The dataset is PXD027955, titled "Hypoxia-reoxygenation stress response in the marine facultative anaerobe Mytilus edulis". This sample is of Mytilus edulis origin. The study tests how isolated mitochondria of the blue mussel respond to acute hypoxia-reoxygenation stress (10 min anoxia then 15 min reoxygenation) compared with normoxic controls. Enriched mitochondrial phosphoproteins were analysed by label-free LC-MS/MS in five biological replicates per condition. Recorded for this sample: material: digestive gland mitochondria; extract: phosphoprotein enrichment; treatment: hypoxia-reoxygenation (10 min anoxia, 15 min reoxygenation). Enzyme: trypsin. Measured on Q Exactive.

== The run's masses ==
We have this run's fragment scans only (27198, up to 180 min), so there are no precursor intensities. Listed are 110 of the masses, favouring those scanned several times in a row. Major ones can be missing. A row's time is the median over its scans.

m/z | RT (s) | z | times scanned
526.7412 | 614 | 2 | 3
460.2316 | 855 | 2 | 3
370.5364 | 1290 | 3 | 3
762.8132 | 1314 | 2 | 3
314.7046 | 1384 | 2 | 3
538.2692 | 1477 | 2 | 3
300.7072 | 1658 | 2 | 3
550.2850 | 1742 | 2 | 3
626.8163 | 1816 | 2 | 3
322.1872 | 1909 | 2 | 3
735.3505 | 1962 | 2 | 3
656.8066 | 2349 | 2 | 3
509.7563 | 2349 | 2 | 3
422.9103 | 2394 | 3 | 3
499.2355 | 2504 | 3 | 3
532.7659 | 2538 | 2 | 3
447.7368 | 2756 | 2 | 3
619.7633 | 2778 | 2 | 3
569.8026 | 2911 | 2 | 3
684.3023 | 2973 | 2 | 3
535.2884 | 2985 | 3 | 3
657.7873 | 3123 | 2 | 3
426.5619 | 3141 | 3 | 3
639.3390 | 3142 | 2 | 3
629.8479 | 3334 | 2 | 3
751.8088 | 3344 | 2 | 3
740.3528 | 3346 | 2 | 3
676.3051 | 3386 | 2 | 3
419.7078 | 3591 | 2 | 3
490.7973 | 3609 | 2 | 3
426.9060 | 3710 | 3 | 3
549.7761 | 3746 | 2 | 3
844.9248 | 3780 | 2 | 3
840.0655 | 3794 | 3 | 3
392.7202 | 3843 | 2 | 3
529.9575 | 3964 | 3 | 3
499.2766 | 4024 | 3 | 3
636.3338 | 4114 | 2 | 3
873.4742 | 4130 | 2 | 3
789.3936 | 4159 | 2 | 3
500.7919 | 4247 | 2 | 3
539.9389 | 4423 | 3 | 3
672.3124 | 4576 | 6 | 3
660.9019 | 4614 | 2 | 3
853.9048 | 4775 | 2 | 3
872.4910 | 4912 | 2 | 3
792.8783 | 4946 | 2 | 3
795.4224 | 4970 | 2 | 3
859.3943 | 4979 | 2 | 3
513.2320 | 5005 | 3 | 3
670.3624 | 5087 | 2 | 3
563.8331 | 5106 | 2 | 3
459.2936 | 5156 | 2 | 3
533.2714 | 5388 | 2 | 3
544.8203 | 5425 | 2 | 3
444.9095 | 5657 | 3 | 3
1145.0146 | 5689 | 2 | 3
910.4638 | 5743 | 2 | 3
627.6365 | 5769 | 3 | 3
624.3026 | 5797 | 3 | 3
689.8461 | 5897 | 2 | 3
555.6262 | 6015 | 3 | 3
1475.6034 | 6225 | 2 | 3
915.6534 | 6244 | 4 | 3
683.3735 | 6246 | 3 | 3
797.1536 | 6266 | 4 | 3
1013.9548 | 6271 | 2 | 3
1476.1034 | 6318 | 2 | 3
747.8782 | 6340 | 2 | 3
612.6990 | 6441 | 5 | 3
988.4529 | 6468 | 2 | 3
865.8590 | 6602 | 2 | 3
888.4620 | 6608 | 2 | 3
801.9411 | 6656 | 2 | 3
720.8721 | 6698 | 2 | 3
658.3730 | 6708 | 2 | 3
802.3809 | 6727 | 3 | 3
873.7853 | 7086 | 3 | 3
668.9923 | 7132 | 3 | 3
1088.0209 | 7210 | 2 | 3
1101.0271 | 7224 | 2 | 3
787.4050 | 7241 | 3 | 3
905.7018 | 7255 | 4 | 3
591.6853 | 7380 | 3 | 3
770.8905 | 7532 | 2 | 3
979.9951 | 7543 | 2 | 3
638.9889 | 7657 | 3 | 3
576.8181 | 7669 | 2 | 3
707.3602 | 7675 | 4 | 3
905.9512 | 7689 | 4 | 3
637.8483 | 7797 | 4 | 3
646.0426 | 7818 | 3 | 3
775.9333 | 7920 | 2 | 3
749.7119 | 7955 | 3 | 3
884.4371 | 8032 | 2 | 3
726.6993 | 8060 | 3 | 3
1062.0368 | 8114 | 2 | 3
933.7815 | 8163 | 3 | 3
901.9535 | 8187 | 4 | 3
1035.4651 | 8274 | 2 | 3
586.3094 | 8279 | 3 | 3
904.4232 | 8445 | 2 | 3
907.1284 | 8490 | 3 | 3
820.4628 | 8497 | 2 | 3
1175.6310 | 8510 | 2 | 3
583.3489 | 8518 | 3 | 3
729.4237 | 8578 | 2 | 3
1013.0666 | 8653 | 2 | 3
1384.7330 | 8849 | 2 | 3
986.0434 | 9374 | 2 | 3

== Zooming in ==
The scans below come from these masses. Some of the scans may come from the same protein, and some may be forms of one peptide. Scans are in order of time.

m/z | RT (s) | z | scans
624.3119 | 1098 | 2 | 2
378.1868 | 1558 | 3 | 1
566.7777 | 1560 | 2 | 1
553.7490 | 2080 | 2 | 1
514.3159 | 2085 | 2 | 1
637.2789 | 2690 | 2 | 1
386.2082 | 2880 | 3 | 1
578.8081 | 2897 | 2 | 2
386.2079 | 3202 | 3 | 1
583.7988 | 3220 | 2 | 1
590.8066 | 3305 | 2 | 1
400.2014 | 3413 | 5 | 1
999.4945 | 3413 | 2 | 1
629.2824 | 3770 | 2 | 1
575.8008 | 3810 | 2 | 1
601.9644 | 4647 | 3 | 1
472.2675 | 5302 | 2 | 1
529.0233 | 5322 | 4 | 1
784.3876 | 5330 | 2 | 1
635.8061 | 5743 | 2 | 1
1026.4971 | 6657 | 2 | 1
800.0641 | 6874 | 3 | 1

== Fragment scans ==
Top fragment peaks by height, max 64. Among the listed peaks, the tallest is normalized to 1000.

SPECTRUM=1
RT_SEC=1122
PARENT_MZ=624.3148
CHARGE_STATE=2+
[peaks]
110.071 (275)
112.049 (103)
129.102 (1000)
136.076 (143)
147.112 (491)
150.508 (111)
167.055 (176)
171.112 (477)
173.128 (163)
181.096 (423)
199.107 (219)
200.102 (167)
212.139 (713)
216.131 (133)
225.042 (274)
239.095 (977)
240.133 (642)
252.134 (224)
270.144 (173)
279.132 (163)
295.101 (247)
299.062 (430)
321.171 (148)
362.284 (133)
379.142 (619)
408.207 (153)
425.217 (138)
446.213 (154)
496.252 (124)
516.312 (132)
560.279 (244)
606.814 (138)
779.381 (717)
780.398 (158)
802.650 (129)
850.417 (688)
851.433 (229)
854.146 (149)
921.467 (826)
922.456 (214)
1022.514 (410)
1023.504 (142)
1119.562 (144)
Matched peaks: {"y1 +K": 147.112, "y3 +SS": 321.171, "y4 +S": 408.207, "y8": 779.381, "y9 +A": 850.417, "y10 +A": 921.467, "y11 +T": 1022.514, "y12 +P": 1119.562, "y12++": 560.279, "y1-H2O": 129.102, "y2-H2O": 216.131, "int. AAG": 200.102, "int. APT-H2O": 252.134, "int. APT": 270.144}
Candidate: GAPTAAGVNTSSSK (0.99)
Source protein: Androglobin (MEDL_27869, A0A8S3S486)

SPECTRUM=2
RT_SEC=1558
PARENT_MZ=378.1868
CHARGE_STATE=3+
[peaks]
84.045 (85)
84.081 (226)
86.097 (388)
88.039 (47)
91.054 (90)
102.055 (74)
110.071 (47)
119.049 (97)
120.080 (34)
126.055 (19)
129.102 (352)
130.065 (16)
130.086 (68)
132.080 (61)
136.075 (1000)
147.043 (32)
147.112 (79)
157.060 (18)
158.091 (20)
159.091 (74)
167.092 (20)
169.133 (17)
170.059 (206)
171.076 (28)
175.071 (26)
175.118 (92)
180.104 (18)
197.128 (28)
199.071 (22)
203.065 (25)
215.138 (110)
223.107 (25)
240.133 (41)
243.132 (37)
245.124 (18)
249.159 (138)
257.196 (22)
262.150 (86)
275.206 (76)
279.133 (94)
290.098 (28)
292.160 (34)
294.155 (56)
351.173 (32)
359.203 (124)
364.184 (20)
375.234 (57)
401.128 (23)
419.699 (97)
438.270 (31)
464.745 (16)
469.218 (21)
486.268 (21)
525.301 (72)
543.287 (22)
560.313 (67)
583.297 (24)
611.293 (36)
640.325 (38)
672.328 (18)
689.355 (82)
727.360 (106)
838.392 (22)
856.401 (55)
Matched peaks: {"y1 +K": 147.112, "y2 +K": 275.206, "y3 +Y": 438.270, "y4 +S": 525.301, "y5 +D": 640.325, "y6 +S": 727.360, "y6++": 364.184, "y7 +E": 856.401, "y1-H2O": 129.102, "y1-NH3": 130.086, "y2-H2O": 257.196, "y7-H2O": 838.392, "y7-H2O++": 419.699, "a2": 249.159, "int. SD-CO": 175.071, "int. SD": 203.065, "int. LE-CO": 215.138, "int. LE": 243.132, "int. SDS": 290.098, "Imm-E-H2O": 84.045, "Imm-K-NH3": 84.081, "Imm-L/I": 86.097, "Imm-D": 88.039, "Imm-E": 102.055, "Imm-Y": 136.075}
Candidate: YLESDSYKK (0.99)
Source protein: Small ribosomal subunit protein mS40 (MEDL_67571, A0A8S3VE35)

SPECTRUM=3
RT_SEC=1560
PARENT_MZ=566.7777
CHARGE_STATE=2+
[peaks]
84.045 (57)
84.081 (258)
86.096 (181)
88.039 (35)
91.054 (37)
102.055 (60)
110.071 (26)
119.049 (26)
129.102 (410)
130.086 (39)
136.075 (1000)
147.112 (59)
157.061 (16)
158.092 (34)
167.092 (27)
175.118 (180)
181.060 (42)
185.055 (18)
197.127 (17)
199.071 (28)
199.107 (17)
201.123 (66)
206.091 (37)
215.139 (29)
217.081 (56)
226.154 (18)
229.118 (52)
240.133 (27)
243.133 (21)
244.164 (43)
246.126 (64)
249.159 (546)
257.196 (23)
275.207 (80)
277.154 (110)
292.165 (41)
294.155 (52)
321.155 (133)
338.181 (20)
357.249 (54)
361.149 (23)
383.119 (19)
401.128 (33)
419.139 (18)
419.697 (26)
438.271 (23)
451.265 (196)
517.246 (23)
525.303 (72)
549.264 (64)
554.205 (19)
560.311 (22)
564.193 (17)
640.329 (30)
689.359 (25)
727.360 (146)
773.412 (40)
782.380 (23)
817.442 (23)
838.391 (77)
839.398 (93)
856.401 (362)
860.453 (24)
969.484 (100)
The same neutral mass as scan 2, at another charge and at about the same time. Recurring here: that scan's y1, y2, y3, y4, y5, y6 and y7.
Matched peaks: {"y1 +K": 147.112, "y2 +K": 275.207, "y3 +Y": 438.271, "y4 +S": 525.303, "y5 +D": 640.329, "y6 +S": 727.360, "y7 +E": 856.401, "y8 +L": 969.484, "b2 +YL": 277.154, "y1-H2O": 129.102, "y1-NH3": 130.086, "y2-H2O": 257.196, "y7-H2O": 838.391, "y7-H2O++": 419.697, "a2": 249.159, "int. ES-H2O": 199.071, "int. LE-CO": 215.139, "int. ES": 217.081, "int. LE": 243.133, "int. YK": 292.165, "int. ESDS": 419.139, "Imm-E-H2O": 84.045, "Imm-K-NH3": 84.081, "Imm-L/I": 86.096, "Imm-D": 88.039, "Imm-E": 102.055, "Imm-Y": 136.075}
Candidate: YLESDSYKK (0.99)
Source protein: Small ribosomal subunit protein mS40 (MEDL_67571, A0A8S3VE35)

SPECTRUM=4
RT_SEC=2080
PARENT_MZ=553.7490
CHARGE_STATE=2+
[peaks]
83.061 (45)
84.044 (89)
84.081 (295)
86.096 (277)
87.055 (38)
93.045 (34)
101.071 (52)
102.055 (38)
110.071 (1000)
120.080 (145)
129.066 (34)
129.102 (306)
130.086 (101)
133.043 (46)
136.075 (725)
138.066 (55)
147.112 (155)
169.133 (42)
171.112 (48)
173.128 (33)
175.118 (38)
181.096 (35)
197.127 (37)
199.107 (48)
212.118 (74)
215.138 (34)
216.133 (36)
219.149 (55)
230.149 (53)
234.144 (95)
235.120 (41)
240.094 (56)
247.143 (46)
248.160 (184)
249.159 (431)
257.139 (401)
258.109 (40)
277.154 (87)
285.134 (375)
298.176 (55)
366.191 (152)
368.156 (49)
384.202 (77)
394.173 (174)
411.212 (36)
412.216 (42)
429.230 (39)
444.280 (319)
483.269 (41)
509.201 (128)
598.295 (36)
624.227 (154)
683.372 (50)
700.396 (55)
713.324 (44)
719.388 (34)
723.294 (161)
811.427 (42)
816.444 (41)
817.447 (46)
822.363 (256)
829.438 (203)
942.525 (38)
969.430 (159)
Matched peaks: {"y1 +K": 147.112, "y2 +S": 234.144, "y3 +C[Carbamidomethyl]": 394.173, "y4 +D": 509.201, "y5 +D": 624.227, "y6 +V": 723.294, "y7 +V": 822.363, "y8 +F": 969.430, "b2 +HF": 285.134, "b3 +V": 384.202, "b4 +V": 483.269, "b5 +D": 598.295, "b6 +D": 713.324, "y1-H2O": 129.102, "y1-NH3": 130.086, "y2-H2O": 216.133, "b3-H2O": 366.191, "a2": 257.139, "int. FV-CO": 219.149, "int. FV": 247.143, "Imm-K-NH3": 84.081, "Imm-H": 110.071, "Imm-F": 120.080, "Imm-C(cam)": 133.043}
Candidate: HFVVDDC[Carbamidomethyl]SK (0.99)
Source protein: FAD dependent oxidoreductase domain-containing protein (MEDL_7710, A0A8S3QAD1)
Apparently also in the isolation window: YLEQQPVTK, 2+, precursor 553.30. Ions: y2 248.160, b2 277.154, y4 444.280, y6 700.396, y7 829.438, y8 942.525

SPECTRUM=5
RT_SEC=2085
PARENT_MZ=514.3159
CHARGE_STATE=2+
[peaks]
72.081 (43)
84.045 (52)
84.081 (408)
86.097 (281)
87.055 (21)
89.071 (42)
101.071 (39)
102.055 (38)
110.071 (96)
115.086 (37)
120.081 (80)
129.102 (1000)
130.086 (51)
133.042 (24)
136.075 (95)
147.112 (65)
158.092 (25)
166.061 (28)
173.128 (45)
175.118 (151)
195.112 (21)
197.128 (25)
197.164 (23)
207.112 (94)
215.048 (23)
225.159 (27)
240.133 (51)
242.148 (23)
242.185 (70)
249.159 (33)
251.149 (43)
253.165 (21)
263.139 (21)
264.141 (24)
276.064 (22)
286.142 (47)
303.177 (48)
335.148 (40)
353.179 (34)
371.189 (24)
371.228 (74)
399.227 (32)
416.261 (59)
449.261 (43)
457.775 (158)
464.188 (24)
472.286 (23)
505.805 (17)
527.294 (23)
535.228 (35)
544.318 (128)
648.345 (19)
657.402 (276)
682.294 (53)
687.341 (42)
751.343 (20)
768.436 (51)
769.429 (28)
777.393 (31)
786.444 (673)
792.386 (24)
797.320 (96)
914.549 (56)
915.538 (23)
Matched peaks: {"y1 +R": 175.118, "y2 +Q": 303.177, "y3 +I": 416.261, "y4 +Q": 544.318, "y5 +L": 657.402, "y6 +E": 786.444, "y7++ +K": 457.775, "b2 +LK": 242.185, "b3 +E": 371.228, "y1-NH3": 158.092, "y4-NH3": 527.294, "y6-H2O": 768.436, "y7-NH3++": 449.261, "b2-NH3": 225.159, "precursor-NH3++": 505.805, "int. LQ": 242.148, "int. ELQ-H2O": 353.179, "int. ELQ": 371.189, "Imm-E-H2O": 84.045, "Imm-K-NH3": 84.081, "Imm-L/I": 86.097, "Imm-Q": 101.071, "Imm-E": 102.055}
Candidate: LKELQIQR (0.99)
Source protein: Small ribosomal subunit protein mS40 (MEDL_67571, A0A8S3VE35)

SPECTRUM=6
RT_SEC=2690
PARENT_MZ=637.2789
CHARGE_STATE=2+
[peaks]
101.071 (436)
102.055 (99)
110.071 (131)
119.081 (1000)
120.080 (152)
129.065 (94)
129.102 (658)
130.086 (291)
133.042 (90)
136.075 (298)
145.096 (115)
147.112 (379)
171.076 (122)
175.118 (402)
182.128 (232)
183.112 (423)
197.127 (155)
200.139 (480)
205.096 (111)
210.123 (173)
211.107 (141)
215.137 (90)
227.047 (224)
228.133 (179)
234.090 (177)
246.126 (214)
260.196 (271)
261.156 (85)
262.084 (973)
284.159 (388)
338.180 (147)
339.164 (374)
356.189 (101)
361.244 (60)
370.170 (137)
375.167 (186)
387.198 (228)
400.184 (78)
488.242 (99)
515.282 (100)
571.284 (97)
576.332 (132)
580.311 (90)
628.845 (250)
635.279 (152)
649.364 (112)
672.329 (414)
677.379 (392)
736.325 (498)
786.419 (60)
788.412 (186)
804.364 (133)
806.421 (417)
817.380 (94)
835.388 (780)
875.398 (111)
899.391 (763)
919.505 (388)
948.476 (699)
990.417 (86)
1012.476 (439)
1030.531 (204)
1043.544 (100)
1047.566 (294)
Matched peaks: {"y1 +R": 175.118, "y3 +PD": 387.198, "y4 +T": 488.242, "y5 +M[Oxidation]": 635.279, "y6 +T": 736.325, "y7 +Y": 899.391, "y8 +L": 1012.476, "b2 +TC[Carbamidomethyl]": 262.084, "b3 +L": 375.167, "y3-NH3": 370.170, "y5-CH4SO": 571.284, "y6-CH4SO": 672.329, "y7-CH4SO": 835.388, "y8-CH4SO": 948.476, "a2": 234.090, "Imm-C(cam)": 133.042, "Imm-Y": 136.075}
Candidate: TC[Carbamidomethyl]LYTM[Oxidation]TPDR (0.99)
Source protein: FAD dependent oxidoreductase domain-containing protein (MEDL_7710, A0A8S3QAD1)

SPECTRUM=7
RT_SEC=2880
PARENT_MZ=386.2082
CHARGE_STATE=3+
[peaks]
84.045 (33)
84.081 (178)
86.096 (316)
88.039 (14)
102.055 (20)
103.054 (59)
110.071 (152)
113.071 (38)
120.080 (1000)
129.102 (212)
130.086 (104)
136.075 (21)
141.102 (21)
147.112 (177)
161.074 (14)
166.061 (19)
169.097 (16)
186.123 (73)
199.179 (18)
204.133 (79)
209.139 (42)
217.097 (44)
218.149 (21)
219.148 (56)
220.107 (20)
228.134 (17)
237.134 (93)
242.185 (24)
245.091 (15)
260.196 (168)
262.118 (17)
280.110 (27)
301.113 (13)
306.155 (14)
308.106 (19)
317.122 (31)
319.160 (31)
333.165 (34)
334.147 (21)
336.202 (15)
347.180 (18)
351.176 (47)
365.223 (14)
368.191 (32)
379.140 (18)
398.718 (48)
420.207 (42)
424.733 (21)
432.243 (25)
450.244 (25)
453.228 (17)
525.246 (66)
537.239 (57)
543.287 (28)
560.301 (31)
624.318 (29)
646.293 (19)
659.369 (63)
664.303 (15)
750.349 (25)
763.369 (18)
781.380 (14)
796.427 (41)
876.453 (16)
Matched peaks: {"y1 +K": 147.112, "y2 +L": 260.196, "y4 +GD": 432.243, "y5 +Q": 560.301, "y6 +V": 659.369, "y7 +H": 796.427, "y7++": 398.718, "b2 +FN": 262.118, "y1-H2O": 129.102, "y1-NH3": 130.086, "y2-H2O": 242.185, "b2-NH3": 245.091, "int. VH-CO": 209.139, "int. VQ": 228.134, "int. VH": 237.134, "int. QGD": 301.113, "int. VHV": 336.202, "int. NVH": 351.176, "int. NVHV": 450.244, "Imm-Q-NH3": 84.045, "Imm-K-NH3": 84.081, "Imm-L/I": 86.096, "Imm-D": 88.039, "Imm-H": 110.071, "Imm-F": 120.080}
Candidate: FNVHVQGDLK (0.99)
Source protein: NDRG1 (MEDL_17547, A0A8S3R4N5)

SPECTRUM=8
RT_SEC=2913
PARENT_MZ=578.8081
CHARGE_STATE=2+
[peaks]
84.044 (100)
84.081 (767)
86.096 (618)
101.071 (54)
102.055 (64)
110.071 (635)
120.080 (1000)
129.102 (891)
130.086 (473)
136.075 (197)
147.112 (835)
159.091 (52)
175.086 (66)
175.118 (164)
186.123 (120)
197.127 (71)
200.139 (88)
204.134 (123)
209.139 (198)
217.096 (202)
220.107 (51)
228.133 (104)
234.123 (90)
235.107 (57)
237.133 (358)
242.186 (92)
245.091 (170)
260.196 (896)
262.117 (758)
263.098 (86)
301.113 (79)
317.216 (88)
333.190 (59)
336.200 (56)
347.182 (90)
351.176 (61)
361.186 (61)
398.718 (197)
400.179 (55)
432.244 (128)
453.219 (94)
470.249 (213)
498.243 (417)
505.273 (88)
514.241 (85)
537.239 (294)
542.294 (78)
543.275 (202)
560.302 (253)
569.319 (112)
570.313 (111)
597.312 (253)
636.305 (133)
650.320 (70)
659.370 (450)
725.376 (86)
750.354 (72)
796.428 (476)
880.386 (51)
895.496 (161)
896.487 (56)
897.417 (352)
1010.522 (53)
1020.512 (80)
Same neutral mass as scan 7, in a different charge state. Shared peaks include scan 7's b2, y1, y2, y4, y5, y6, y7 and y7++.
Matched peaks: {"y1 +K": 147.112, "y2 +L": 260.196, "y4 +GD": 432.244, "y5 +Q": 560.302, "y6 +V": 659.370, "y7 +H": 796.428, "y7++": 398.718, "y8 +V": 895.496, "y9++ +N": 505.273, "b2 +FN": 262.117, "b3 +V": 361.186, "b4 +H": 498.243, "b5 +V": 597.312, "b6 +Q": 725.376, "b8 +GD": 897.417, "y1-H2O": 129.102, "y1-NH3": 130.086, "y2-H2O": 242.186, "y5-H2O": 542.294, "y5-NH3": 543.275, "b2-NH3": 245.091, "b8-NH3": 880.386, "a2": 234.123, "a3": 333.190, "a4": 470.249, "a5": 569.319, "int. VQ-CO": 200.139, "int. VH-CO": 209.139, "int. VQ": 228.133, "int. VH": 237.133, "int. QGD": 301.113, "int. VHV": 336.200, "int. NVH": 351.176, "int. VQGD": 400.179, "Imm-Q-NH3": 84.044, "Imm-K-NH3": 84.081, "Imm-L/I": 86.096, "Imm-Q": 101.071, "Imm-H": 110.071, "Imm-F": 120.080}
Candidate: FNVHVQGDLK (0.99)
Source protein: NDRG1 (MEDL_17547, A0A8S3R4N5)

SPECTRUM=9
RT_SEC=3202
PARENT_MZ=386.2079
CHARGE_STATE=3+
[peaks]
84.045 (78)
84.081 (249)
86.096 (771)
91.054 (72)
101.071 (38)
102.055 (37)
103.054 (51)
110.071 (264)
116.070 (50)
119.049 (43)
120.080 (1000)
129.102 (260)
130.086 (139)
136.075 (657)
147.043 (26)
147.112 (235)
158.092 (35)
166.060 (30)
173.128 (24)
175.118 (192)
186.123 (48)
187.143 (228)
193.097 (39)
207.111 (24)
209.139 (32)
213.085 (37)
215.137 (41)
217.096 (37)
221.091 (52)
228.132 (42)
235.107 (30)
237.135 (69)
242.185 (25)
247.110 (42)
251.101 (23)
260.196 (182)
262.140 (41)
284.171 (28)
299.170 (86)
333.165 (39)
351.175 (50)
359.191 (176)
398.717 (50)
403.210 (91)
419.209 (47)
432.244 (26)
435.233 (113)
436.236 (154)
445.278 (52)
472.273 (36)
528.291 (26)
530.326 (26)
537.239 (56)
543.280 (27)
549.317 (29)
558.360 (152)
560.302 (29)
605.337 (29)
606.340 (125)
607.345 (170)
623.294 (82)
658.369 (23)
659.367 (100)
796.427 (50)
Same neutral mass as scan 8, in a different charge state, but 5 min later. Recurring here: that scan's y1, y2, y4, y5, y6, y7 and y7++.
Matched peaks: {"y1 +K": 147.112, "y2 +L": 260.196, "y4 +GD": 432.244, "y5 +Q": 560.302, "y6 +V": 659.367, "y7 +H": 796.427, "y7++": 398.717, "y8+++ +V": 299.170, "y1-H2O": 129.102, "y1-NH3": 130.086, "y2-H2O": 242.185, "y5-NH3": 543.280, "int. VH-CO": 209.139, "int. VQ": 228.132, "int. VH": 237.135, "int. NVH": 351.175, "Imm-Q-NH3": 84.045, "Imm-K-NH3": 84.081, "Imm-L/I": 86.096, "Imm-Q": 101.071, "Imm-H": 110.071, "Imm-F": 120.080}
Candidate: FNVHVQGDLK (0.99)
Source protein: NDRG1 (MEDL_17547, A0A8S3R4N5)

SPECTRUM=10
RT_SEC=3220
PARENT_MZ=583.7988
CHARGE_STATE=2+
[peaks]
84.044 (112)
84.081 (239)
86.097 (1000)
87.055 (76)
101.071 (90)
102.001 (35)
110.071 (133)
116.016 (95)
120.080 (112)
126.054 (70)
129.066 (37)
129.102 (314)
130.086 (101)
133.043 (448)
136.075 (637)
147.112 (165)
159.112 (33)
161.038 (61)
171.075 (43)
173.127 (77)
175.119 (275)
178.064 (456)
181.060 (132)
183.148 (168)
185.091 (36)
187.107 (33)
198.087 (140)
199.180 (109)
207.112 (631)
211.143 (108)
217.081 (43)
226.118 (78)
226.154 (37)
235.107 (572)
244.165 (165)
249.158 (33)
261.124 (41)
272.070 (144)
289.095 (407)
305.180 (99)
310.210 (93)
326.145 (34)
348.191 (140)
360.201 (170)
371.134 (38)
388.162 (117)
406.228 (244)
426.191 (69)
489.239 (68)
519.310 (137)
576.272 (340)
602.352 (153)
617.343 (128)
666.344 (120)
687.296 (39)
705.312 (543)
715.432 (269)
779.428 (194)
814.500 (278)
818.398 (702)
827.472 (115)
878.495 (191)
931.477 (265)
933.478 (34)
Matched peaks: {"y1 +K": 147.112, "y3 +GT": 305.180, "y4 +T": 406.228, "y5 +I": 519.310, "y6 +M[Oxidation]": 666.344, "y7 +L": 779.428, "y8 +V": 878.495, "b2 +C[Carbamidomethyl]Q": 289.095, "b3 +V": 388.162, "y1-H2O": 129.102, "y1-NH3": 130.086, "y7-CH4SO": 715.432, "y8-CH4SO": 814.500, "b2-NH3": 272.070, "b3-NH3": 371.134, "a1": 133.043, "Imm-Q-NH3": 84.044, "Imm-K-NH3": 84.081, "Imm-L/I": 86.097, "Imm-Q": 101.071}
Candidate: C[Carbamidomethyl]QVLM[Oxidation]ITGTK (0.99)
Source protein: NDRG1 (MEDL_17547, A0A8S3R4N5)

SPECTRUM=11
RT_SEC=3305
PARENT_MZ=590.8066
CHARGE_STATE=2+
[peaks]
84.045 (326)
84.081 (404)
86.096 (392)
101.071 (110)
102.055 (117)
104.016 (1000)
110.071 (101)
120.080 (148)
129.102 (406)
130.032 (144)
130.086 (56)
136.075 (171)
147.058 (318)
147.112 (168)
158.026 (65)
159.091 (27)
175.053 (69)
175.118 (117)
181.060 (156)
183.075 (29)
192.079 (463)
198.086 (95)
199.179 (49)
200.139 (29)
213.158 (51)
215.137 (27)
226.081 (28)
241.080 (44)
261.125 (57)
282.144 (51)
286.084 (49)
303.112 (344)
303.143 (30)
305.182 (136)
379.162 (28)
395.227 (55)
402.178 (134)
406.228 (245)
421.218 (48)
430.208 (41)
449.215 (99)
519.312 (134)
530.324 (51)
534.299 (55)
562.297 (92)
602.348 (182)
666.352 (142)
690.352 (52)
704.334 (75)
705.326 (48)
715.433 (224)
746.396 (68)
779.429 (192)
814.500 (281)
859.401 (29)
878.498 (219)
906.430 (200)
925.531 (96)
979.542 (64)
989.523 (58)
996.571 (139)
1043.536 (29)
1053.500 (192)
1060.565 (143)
Against scan 10, the neutral mass is about 14.02 Da heavier. Shared peaks include scan 10's y1, y3, y4, y5, y6, y7 and y8. Moved by the same mass: scan 10's b2 to 303.112, b3 to 402.178.
Matched peaks: {"y1 +K": 147.112, "y3 +GT": 305.182, "y4 +T": 406.228, "y5 +I": 519.312, "y6 +M[Oxidation]": 666.352, "y7 +L": 779.429, "y8 +V": 878.498, "b2 +C[Propionamide]Q": 303.112, "b3 +V": 402.178, "y1-H2O": 129.102, "y1-NH3": 130.086, "y6-CH4SO": 602.348, "y7-CH4SO": 715.433, "y8-CH4SO": 814.500, "y9-NH3": 989.523, "b2-NH3": 286.084, "b7-NH3": 859.401, "a1": 147.058, "Imm-Q-NH3": 84.045, "Imm-K-NH3": 84.081, "Imm-L/I": 86.096, "Imm-Q": 101.071}
Candidate: C[Propionamide]QVLM[Oxidation]ITGTK (0.75)
Source protein: NDRG1 (MEDL_17547, A0A8S3R4N5), if the peptide is right

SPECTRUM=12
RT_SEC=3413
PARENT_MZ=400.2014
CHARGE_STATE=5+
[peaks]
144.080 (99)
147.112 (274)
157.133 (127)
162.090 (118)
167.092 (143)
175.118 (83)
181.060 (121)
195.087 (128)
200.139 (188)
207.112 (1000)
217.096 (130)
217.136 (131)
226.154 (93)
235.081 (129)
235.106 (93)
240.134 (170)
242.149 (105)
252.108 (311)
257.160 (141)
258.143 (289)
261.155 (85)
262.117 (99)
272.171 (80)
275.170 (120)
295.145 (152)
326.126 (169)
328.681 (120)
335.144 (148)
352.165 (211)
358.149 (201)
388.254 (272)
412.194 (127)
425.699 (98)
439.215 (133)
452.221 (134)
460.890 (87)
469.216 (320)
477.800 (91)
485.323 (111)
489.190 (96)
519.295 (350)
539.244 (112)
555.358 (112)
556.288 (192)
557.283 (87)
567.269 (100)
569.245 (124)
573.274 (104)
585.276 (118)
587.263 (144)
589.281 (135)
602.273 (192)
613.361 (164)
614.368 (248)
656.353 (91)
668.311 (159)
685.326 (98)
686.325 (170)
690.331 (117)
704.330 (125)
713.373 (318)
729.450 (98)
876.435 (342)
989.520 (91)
Matched peaks: {"y1 +K": 147.112, "y2 +Q": 275.170, "y3 +L": 388.254, "y4 +M": 519.295, "y5 +H": 656.353, "y5++": 328.681, "y6 +G": 713.373, "y7 +Y": 876.435, "y8 +L": 989.520, "y2-H2O": 257.160, "y2-NH3": 258.143, "int. GHM": 326.126, "int. YGH": 358.149, "int. NHTV": 452.221, "int. YGHM": 489.190}
Candidate: ASFNHTVHNLYGHMLQK (0.99)
Source protein: NDRG1 (MEDL_17547, A0A8S3R4N5)

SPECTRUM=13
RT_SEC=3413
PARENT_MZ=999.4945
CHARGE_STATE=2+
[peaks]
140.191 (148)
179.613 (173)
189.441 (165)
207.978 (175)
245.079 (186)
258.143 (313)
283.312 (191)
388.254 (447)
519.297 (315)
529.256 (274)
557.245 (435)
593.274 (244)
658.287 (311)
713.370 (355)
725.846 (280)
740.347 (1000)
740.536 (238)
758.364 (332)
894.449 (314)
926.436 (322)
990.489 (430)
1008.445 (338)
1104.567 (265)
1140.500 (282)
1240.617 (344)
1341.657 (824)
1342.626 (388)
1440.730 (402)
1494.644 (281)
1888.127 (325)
Matched peaks: {"y3 +LQK": 388.254, "y4 +M": 519.297, "y6 +GH": 713.370, "y10": 1240.617, "y12 +TV": 1440.730, "b5": 557.245, "b6 +T": 658.287, "b9 +VHN": 1008.445, "y2-NH3": 258.143, "precursor-NH3++": 990.489}
Candidate: ASFNHTVHNLYGHMLQK selected as M+1 (0.99)
Source protein: NDRG1 (MEDL_17547, A0A8S3R4N5)

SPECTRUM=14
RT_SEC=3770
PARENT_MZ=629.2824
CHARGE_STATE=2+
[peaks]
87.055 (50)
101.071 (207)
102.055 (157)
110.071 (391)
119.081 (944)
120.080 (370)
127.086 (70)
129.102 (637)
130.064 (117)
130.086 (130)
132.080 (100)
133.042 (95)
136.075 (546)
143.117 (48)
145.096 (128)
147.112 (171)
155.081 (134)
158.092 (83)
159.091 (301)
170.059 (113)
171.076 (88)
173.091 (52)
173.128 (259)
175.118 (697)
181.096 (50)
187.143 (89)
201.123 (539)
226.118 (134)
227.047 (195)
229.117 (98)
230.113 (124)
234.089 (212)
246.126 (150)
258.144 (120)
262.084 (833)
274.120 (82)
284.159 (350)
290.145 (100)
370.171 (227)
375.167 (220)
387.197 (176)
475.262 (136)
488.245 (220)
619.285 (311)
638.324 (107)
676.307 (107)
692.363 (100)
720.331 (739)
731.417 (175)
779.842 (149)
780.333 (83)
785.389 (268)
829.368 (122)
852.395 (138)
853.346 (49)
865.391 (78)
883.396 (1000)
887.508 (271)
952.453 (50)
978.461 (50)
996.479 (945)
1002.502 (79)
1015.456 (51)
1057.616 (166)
Against scan 6, the neutral mass is about 15.99 Da lighter. Shared peaks include that scan's b2, b3, y1, y3 and y4. Shifted by that mass: scan 6's y5 to 619.285, y6 to 720.331, y7 to 883.396, y8 to 996.479.
Matched peaks: {"y1 +R": 175.118, "y2 +D": 290.145, "y3 +P": 387.197, "y4 +T": 488.245, "y5 +M": 619.285, "y6 +T": 720.331, "y7 +Y": 883.396, "y8 +L": 996.479, "b2 +TC[Carbamidomethyl]": 262.084, "b3 +L": 375.167, "y1-NH3": 158.092, "y3-NH3": 370.171, "y7-H2O": 865.391, "y8-H2O": 978.461, "a2": 234.089, "int. C[Carbamidomethyl]L-CO": 246.126, "int. C[Carbamidomethyl]L": 274.120, "Imm-C(cam)": 133.042, "Imm-Y": 136.075}
Candidate: TC[Carbamidomethyl]LYTMTPDR (0.99)
Source protein: FAD dependent oxidoreductase domain-containing protein (MEDL_7710, A0A8S3QAD1)

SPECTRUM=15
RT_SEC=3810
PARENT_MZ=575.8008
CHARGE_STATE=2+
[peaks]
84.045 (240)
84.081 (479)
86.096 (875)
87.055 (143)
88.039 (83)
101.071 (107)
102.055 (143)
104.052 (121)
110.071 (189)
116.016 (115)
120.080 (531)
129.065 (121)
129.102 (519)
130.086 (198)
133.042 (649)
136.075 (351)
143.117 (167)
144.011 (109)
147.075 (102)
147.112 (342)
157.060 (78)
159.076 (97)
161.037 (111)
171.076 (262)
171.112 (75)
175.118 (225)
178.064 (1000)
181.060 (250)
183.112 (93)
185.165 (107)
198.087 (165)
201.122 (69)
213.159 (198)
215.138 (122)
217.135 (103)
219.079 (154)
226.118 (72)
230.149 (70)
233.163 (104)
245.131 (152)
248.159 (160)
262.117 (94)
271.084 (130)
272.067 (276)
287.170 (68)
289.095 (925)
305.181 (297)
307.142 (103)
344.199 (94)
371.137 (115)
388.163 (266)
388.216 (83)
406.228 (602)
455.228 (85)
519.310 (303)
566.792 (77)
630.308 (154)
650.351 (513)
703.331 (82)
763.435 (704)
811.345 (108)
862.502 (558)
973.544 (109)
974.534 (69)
Compared with scan 10, the neutral mass is about 16.00 Da lighter. Shared peaks include that scan's b2, b3, y1, y3, y4 and y5. Moved by the same mass: scan 10's y6 to 650.351, y7 to 763.435, y8 to 862.502.
Matched peaks: {"y1 +K": 147.112, "y2 +T": 248.159, "y3 +G": 305.181, "y4 +T": 406.228, "y5 +I": 519.310, "y6 +M": 650.351, "y7 +L": 763.435, "y8 +V": 862.502, "b2 +C[Carbamidomethyl]Q": 289.095, "b3 +V": 388.163, "y1-H2O": 129.102, "y1-NH3": 130.086, "y2-H2O": 230.149, "y3-H2O": 287.170, "y4-H2O": 388.216, "b2-H2O": 271.084, "b2-NH3": 272.067, "b3-NH3": 371.137, "a1": 133.042, "precursor-H2O++": 566.792, "int. TG": 159.076, "int. VL-CO": 185.165, "int. VL": 213.159, "int. IT": 215.138, "int. LM-CO": 217.135, "int. LM": 245.131, "int. VLM": 344.199, "Imm-Q-NH3": 84.045, "Imm-K-NH3": 84.081, "Imm-L/I": 86.096, "Imm-Q": 101.071, "Imm-M": 104.052}
Candidate: C[Carbamidomethyl]QVLMITGTK (0.99)
Source protein: NDRG1 (MEDL_17547, A0A8S3R4N5)

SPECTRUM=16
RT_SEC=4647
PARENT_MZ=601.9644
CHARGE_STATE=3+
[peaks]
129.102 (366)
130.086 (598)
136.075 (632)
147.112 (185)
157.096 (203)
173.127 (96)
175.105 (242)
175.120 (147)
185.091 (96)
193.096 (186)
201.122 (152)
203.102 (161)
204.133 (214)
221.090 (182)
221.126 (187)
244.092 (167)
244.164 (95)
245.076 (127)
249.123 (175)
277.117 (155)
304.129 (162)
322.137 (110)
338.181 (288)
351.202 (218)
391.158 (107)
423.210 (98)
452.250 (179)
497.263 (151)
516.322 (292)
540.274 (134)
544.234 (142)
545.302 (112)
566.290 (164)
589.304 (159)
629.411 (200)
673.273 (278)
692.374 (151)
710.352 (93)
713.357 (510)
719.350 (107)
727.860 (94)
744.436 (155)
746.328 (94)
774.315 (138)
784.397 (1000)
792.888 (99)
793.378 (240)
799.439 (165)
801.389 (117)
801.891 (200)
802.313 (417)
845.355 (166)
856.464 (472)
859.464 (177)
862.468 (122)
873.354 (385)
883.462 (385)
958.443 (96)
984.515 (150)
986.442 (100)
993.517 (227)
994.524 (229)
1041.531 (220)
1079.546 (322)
Matched peaks: {"y1 +K": 147.112, "y2 +G": 204.133, "y3 +F": 351.202, "y4 +T": 452.250, "y5 +H": 589.304, "y7 +PL": 799.439, "y8 +G": 856.464, "y9 +H": 993.517, "y9++": 497.263, "y13++": 727.860, "y14++ +F": 801.389, "b2 +TT": 203.102, "y1-H2O": 129.102, "y1-NH3": 130.086, "y13-NH3++": 719.350, "y14-NH3++": 792.888, "b2-H2O": 185.091, "a2": 175.105, "int. FEN": 391.158, "y14++ M+1": 801.891, "y9 M+1": 994.524}
Candidate: TTFENAFHGPLHTFGK (0.99)
Source protein: TLDc domain-containing protein (MEDL_43653, A0A8S3TBC5)
Apparently also in the isolation window: YGTVAFVEYR, 2+, precursor 602.80. Ions: b2 221.090, b3 322.137, y2 338.181, y4 566.290, y5 713.357, y6 784.397, y7 883.462, y8 984.515, y9 1041.531

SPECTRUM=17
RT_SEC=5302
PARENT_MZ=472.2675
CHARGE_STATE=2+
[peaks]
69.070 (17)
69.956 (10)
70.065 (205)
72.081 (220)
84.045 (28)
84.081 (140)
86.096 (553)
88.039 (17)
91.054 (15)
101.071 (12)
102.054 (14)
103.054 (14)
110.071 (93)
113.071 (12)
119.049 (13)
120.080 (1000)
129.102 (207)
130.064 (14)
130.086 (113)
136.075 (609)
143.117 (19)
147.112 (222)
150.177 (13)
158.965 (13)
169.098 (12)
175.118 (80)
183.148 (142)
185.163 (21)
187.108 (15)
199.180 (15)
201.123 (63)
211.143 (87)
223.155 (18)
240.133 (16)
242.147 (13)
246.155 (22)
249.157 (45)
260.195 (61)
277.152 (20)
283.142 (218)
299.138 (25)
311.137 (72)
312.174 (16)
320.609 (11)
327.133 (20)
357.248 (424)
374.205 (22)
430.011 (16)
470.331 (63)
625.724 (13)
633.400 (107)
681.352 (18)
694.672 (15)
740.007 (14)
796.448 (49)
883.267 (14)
Matched peaks: {"y1 +K": 147.112, "y2 +I": 260.195, "y3 +P": 357.248, "y4 +L": 470.331, "y5 +Y": 633.400, "y6 +Y": 796.448, "b2 +FY": 311.137, "y1-H2O": 129.102, "y1-NH3": 130.086, "a2": 283.142, "int. LP-CO": 183.148, "int. LP": 211.143, "int. YL-CO": 249.157, "int. YL": 277.152, "int. YY-CO": 299.138, "int. YY": 327.133, "int. YLP": 374.205, "Imm-P": 70.065, "Imm-K-NH3": 84.081, "Imm-L/I": 86.096, "Imm-F": 120.080, "Imm-Y": 136.075}
Candidate: FYYLPIK (0.99)
Source protein: Neural-cadherin (MEDL_43753, A0A8S3TQ54)

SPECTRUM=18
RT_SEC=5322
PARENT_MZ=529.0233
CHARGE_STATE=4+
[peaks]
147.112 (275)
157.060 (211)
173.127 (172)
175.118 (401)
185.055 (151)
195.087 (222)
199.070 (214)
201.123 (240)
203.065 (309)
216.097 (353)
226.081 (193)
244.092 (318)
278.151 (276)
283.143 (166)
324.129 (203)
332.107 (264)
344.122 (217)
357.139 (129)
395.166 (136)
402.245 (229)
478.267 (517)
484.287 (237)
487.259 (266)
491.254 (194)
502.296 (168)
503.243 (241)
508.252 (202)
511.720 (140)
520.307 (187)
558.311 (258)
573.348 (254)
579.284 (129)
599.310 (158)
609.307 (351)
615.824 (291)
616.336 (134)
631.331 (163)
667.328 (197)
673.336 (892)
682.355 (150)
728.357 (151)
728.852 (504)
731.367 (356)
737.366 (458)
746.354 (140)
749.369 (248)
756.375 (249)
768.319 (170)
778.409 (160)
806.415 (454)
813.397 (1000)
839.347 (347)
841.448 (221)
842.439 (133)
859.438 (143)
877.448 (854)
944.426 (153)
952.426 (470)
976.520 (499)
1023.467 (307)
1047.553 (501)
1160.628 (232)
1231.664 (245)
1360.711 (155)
Matched peaks: {"y1 +K": 147.112, "y5": 503.243, "y7 +FR": 806.415, "y8 +A": 877.448, "y9 +V": 976.520, "y10 +A": 1047.553, "y11 +L": 1160.628, "y12 +A": 1231.664, "y12++": 616.336, "y13 +E": 1360.711, "b2 +IS": 201.123, "b9": 952.426, "y4-NH3++": 195.087, "y8-H2O": 859.438, "b12-H2O++": 609.307, "a2": 173.127, "int. GHE": 324.129, "int. SDE": 332.107, "int. PGSD": 357.139, "int. GHEA": 395.166}
Candidate: ISDEIGHEALAVAFRPGSDK selected as M+1 (0.99)
Source protein: G domain-containing protein (MEDL_34091, A0A8S3SHS8)

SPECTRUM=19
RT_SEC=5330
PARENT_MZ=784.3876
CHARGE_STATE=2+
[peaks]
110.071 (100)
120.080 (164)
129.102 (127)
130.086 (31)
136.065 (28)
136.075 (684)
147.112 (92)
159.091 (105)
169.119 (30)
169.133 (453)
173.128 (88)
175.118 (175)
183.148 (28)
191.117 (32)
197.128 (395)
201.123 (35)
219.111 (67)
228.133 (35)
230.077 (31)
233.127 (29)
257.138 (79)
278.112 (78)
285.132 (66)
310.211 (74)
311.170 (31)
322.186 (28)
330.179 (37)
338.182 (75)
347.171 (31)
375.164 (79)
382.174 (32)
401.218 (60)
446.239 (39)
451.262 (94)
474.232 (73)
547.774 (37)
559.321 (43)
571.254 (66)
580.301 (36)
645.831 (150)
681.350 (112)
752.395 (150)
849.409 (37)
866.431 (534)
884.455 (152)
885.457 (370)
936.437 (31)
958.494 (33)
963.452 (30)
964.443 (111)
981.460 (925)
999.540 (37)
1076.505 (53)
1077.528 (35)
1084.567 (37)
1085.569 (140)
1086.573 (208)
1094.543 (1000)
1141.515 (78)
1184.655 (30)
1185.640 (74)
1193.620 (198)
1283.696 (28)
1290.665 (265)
Matched peaks: no ion series assigned
Candidate: unidentified

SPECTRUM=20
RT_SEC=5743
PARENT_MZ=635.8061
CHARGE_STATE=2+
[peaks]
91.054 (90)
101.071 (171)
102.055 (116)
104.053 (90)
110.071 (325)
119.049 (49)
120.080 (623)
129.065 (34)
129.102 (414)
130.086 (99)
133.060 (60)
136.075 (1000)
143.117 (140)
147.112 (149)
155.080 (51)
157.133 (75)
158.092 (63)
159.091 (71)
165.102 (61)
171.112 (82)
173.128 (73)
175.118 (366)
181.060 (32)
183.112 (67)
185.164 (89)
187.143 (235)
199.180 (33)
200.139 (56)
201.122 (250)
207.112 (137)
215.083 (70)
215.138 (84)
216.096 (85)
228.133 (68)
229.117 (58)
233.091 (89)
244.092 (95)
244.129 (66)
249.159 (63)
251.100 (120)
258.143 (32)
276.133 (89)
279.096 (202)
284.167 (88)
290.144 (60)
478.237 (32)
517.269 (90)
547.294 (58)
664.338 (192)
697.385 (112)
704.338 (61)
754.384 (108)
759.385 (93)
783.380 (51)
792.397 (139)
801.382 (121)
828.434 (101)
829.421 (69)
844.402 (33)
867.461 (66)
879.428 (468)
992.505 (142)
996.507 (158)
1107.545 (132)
Matched peaks: {"y1 +R": 175.118, "y2 +D": 290.144, "y4 +NI": 517.269, "y5 +F": 664.338, "y6 +Q": 792.397, "y7 +S": 879.428, "y8 +I": 992.505, "y9 +D": 1107.545, "b2 +YD": 279.096, "y1-NH3": 158.092, "a2": 251.100, "int. IS-CO": 173.128, "int. IS-H2O": 183.112, "int. NI-CO": 200.139, "int. IS": 201.122, "int. SQ": 216.096, "int. NI": 228.133, "int. DI": 229.117, "int. QF": 276.133, "Imm-Q": 101.071, "Imm-F": 120.080, "Imm-Y": 136.075}
Candidate: YDISQFNIDR (0.99)
Source protein: FAD dependent oxidoreductase domain-containing protein (MEDL_7710, A0A8S3QAD1)

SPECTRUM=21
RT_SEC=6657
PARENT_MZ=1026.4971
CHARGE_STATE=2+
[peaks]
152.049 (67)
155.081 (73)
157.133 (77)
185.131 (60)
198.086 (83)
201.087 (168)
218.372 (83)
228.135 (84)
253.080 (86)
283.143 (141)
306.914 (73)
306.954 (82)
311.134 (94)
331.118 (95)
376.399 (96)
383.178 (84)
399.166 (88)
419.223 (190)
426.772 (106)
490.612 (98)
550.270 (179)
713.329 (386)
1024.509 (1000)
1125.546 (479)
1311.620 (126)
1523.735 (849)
Matched peaks: {"y5": 419.223, "y6 +M": 550.270, "y7 +Y": 713.329, "y10 +PTL": 1024.509, "y11 +T": 1125.546, "y12 +W": 1311.620, "y14 +PD": 1523.735, "b2 +EA": 201.087, "int. PDW": 399.166}
Candidate: EAITNPDWTPTLYMGTGGK (0.90)
Source protein: FAD dependent oxidoreductase domain-containing protein (MEDL_7710, A0A8S3QAD1)

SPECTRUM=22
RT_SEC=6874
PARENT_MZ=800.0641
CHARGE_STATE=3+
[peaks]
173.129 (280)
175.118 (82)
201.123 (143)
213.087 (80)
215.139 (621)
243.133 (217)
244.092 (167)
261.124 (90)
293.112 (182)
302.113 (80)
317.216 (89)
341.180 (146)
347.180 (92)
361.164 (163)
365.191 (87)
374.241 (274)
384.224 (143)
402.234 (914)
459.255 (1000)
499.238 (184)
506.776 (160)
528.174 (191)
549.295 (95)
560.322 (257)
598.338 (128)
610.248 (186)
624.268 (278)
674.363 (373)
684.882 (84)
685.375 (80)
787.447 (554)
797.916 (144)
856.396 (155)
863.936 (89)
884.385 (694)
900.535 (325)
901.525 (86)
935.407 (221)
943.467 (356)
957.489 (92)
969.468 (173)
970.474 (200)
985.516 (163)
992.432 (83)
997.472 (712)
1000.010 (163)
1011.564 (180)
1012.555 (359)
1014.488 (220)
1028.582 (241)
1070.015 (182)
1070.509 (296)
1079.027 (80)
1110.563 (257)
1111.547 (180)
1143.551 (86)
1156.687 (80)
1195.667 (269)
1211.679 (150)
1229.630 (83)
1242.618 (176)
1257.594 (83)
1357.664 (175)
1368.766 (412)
Matched peaks: {"y3 +GIK": 317.216, "y4 +G": 374.241, "y5 +W": 560.322, "y6 +N": 674.363, "y7 +L": 787.447, "y8 +I": 900.535, "y9 +Q": 1028.582, "y10 +K": 1156.687, "y12 +PD": 1368.766, "y12++": 684.882, "y15++ +DEN": 863.936, "y17++ +DW": 1014.488, "b2 +LE": 243.133, "y9-NH3": 1011.564, "y14-NH3++": 797.916, "y18-NH3++": 1070.015, "a2": 215.139, "int. PDK": 341.180, "y18-NH3++ M+1": 1070.509}
Candidate: LEQDWDENPDKQILNWGGIK (0.99)
Source protein: TLDc domain-containing protein (MEDL_43653, A0A8S3TBC5)

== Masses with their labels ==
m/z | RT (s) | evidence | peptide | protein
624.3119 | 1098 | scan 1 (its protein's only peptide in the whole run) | GAPTAAGVNTSSSK | Androglobin (A0A8S3S486) (rests on one peptide)
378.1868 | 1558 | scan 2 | YLESDSYKK | Small ribosomal subunit protein mS40 (A0A8S3VE35)
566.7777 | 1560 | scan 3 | YLESDSYKK | Small ribosomal subunit protein mS40 (A0A8S3VE35)
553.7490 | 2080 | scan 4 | HFVVDDC[Carbamidomethyl]SK | FAD dependent oxidoreductase domain-containing protein (A0A8S3QAD1)
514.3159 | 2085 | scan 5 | LKELQIQR | Small ribosomal subunit protein mS40 (A0A8S3VE35)
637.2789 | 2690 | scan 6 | TC[Carbamidomethyl]LYTM[Oxidation]TPDR | FAD dependent oxidoreductase domain-containing protein (A0A8S3QAD1)
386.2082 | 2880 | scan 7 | FNVHVQGDLK | NDRG1 (A0A8S3R4N5)
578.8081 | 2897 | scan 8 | FNVHVQGDLK | NDRG1 (A0A8S3R4N5)
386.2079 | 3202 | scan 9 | FNVHVQGDLK | NDRG1 (A0A8S3R4N5)
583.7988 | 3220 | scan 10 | C[Carbamidomethyl]QVLM[Oxidation]ITGTK | NDRG1 (A0A8S3R4N5)
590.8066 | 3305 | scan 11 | C[Propionamide]QVLM[Oxidation]ITGTK (uncertain) | NDRG1 (A0A8S3R4N5), if the peptide is right
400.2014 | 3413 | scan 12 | ASFNHTVHNLYGHMLQK | NDRG1 (A0A8S3R4N5)
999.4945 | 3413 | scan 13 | ASFNHTVHNLYGHMLQK selected as M+1 | NDRG1 (A0A8S3R4N5)
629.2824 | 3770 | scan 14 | TC[Carbamidomethyl]LYTMTPDR | FAD dependent oxidoreductase domain-containing protein (A0A8S3QAD1)
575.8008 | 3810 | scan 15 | C[Carbamidomethyl]QVLMITGTK | NDRG1 (A0A8S3R4N5)
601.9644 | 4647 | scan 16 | TTFENAFHGPLHTFGK | TLDc domain-containing protein (A0A8S3TBC5)
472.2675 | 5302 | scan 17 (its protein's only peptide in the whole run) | FYYLPIK | Neural-cadherin (A0A8S3TQ54) (rests on one peptide)
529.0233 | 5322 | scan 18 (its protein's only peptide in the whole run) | ISDEIGHEALAVAFRPGSDK selected as M+1 | G domain-containing protein (A0A8S3SHS8) (rests on one peptide)
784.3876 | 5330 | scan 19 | unassigned | -
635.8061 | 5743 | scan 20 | YDISQFNIDR | FAD dependent oxidoreductase domain-containing protein (A0A8S3QAD1)
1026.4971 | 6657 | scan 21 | EAITNPDWTPTLYMGTGGK | FAD dependent oxidoreductase domain-containing protein (A0A8S3QAD1)
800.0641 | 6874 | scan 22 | LEQDWDENPDKQILNWGGIK | TLDc domain-containing protein (A0A8S3TBC5)

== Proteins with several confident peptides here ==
- Scans 2, 3 and 5: 2 peptides of Small ribosomal subunit protein mS40 (MEDL_67571, A0A8S3VE35). These scans cover residues 77-85 and 166-173 of its 189 residues.
- Scans 4, 6, 14, 20 and 21: 4 peptides of FAD dependent oxidoreductase domain-containing protein (MEDL_7710, A0A8S3QAD1). These scans cover residues 521-539 and 576-604 of its 615 residues.
- Scans 7, 8, 9, 10, 12, 13 and 15: 3 peptides of NDRG1 (MEDL_17547, A0A8S3R4N5). These scans cover residues 22-31 and 234-260 of its 366 residues. Scan 11 may belong here too.
- Scans 16 and 22: 2 peptides of TLDc domain-containing protein (MEDL_43653, A0A8S3TBC5). These scans cover residues 67-82 and 448-467 of its 478 residues.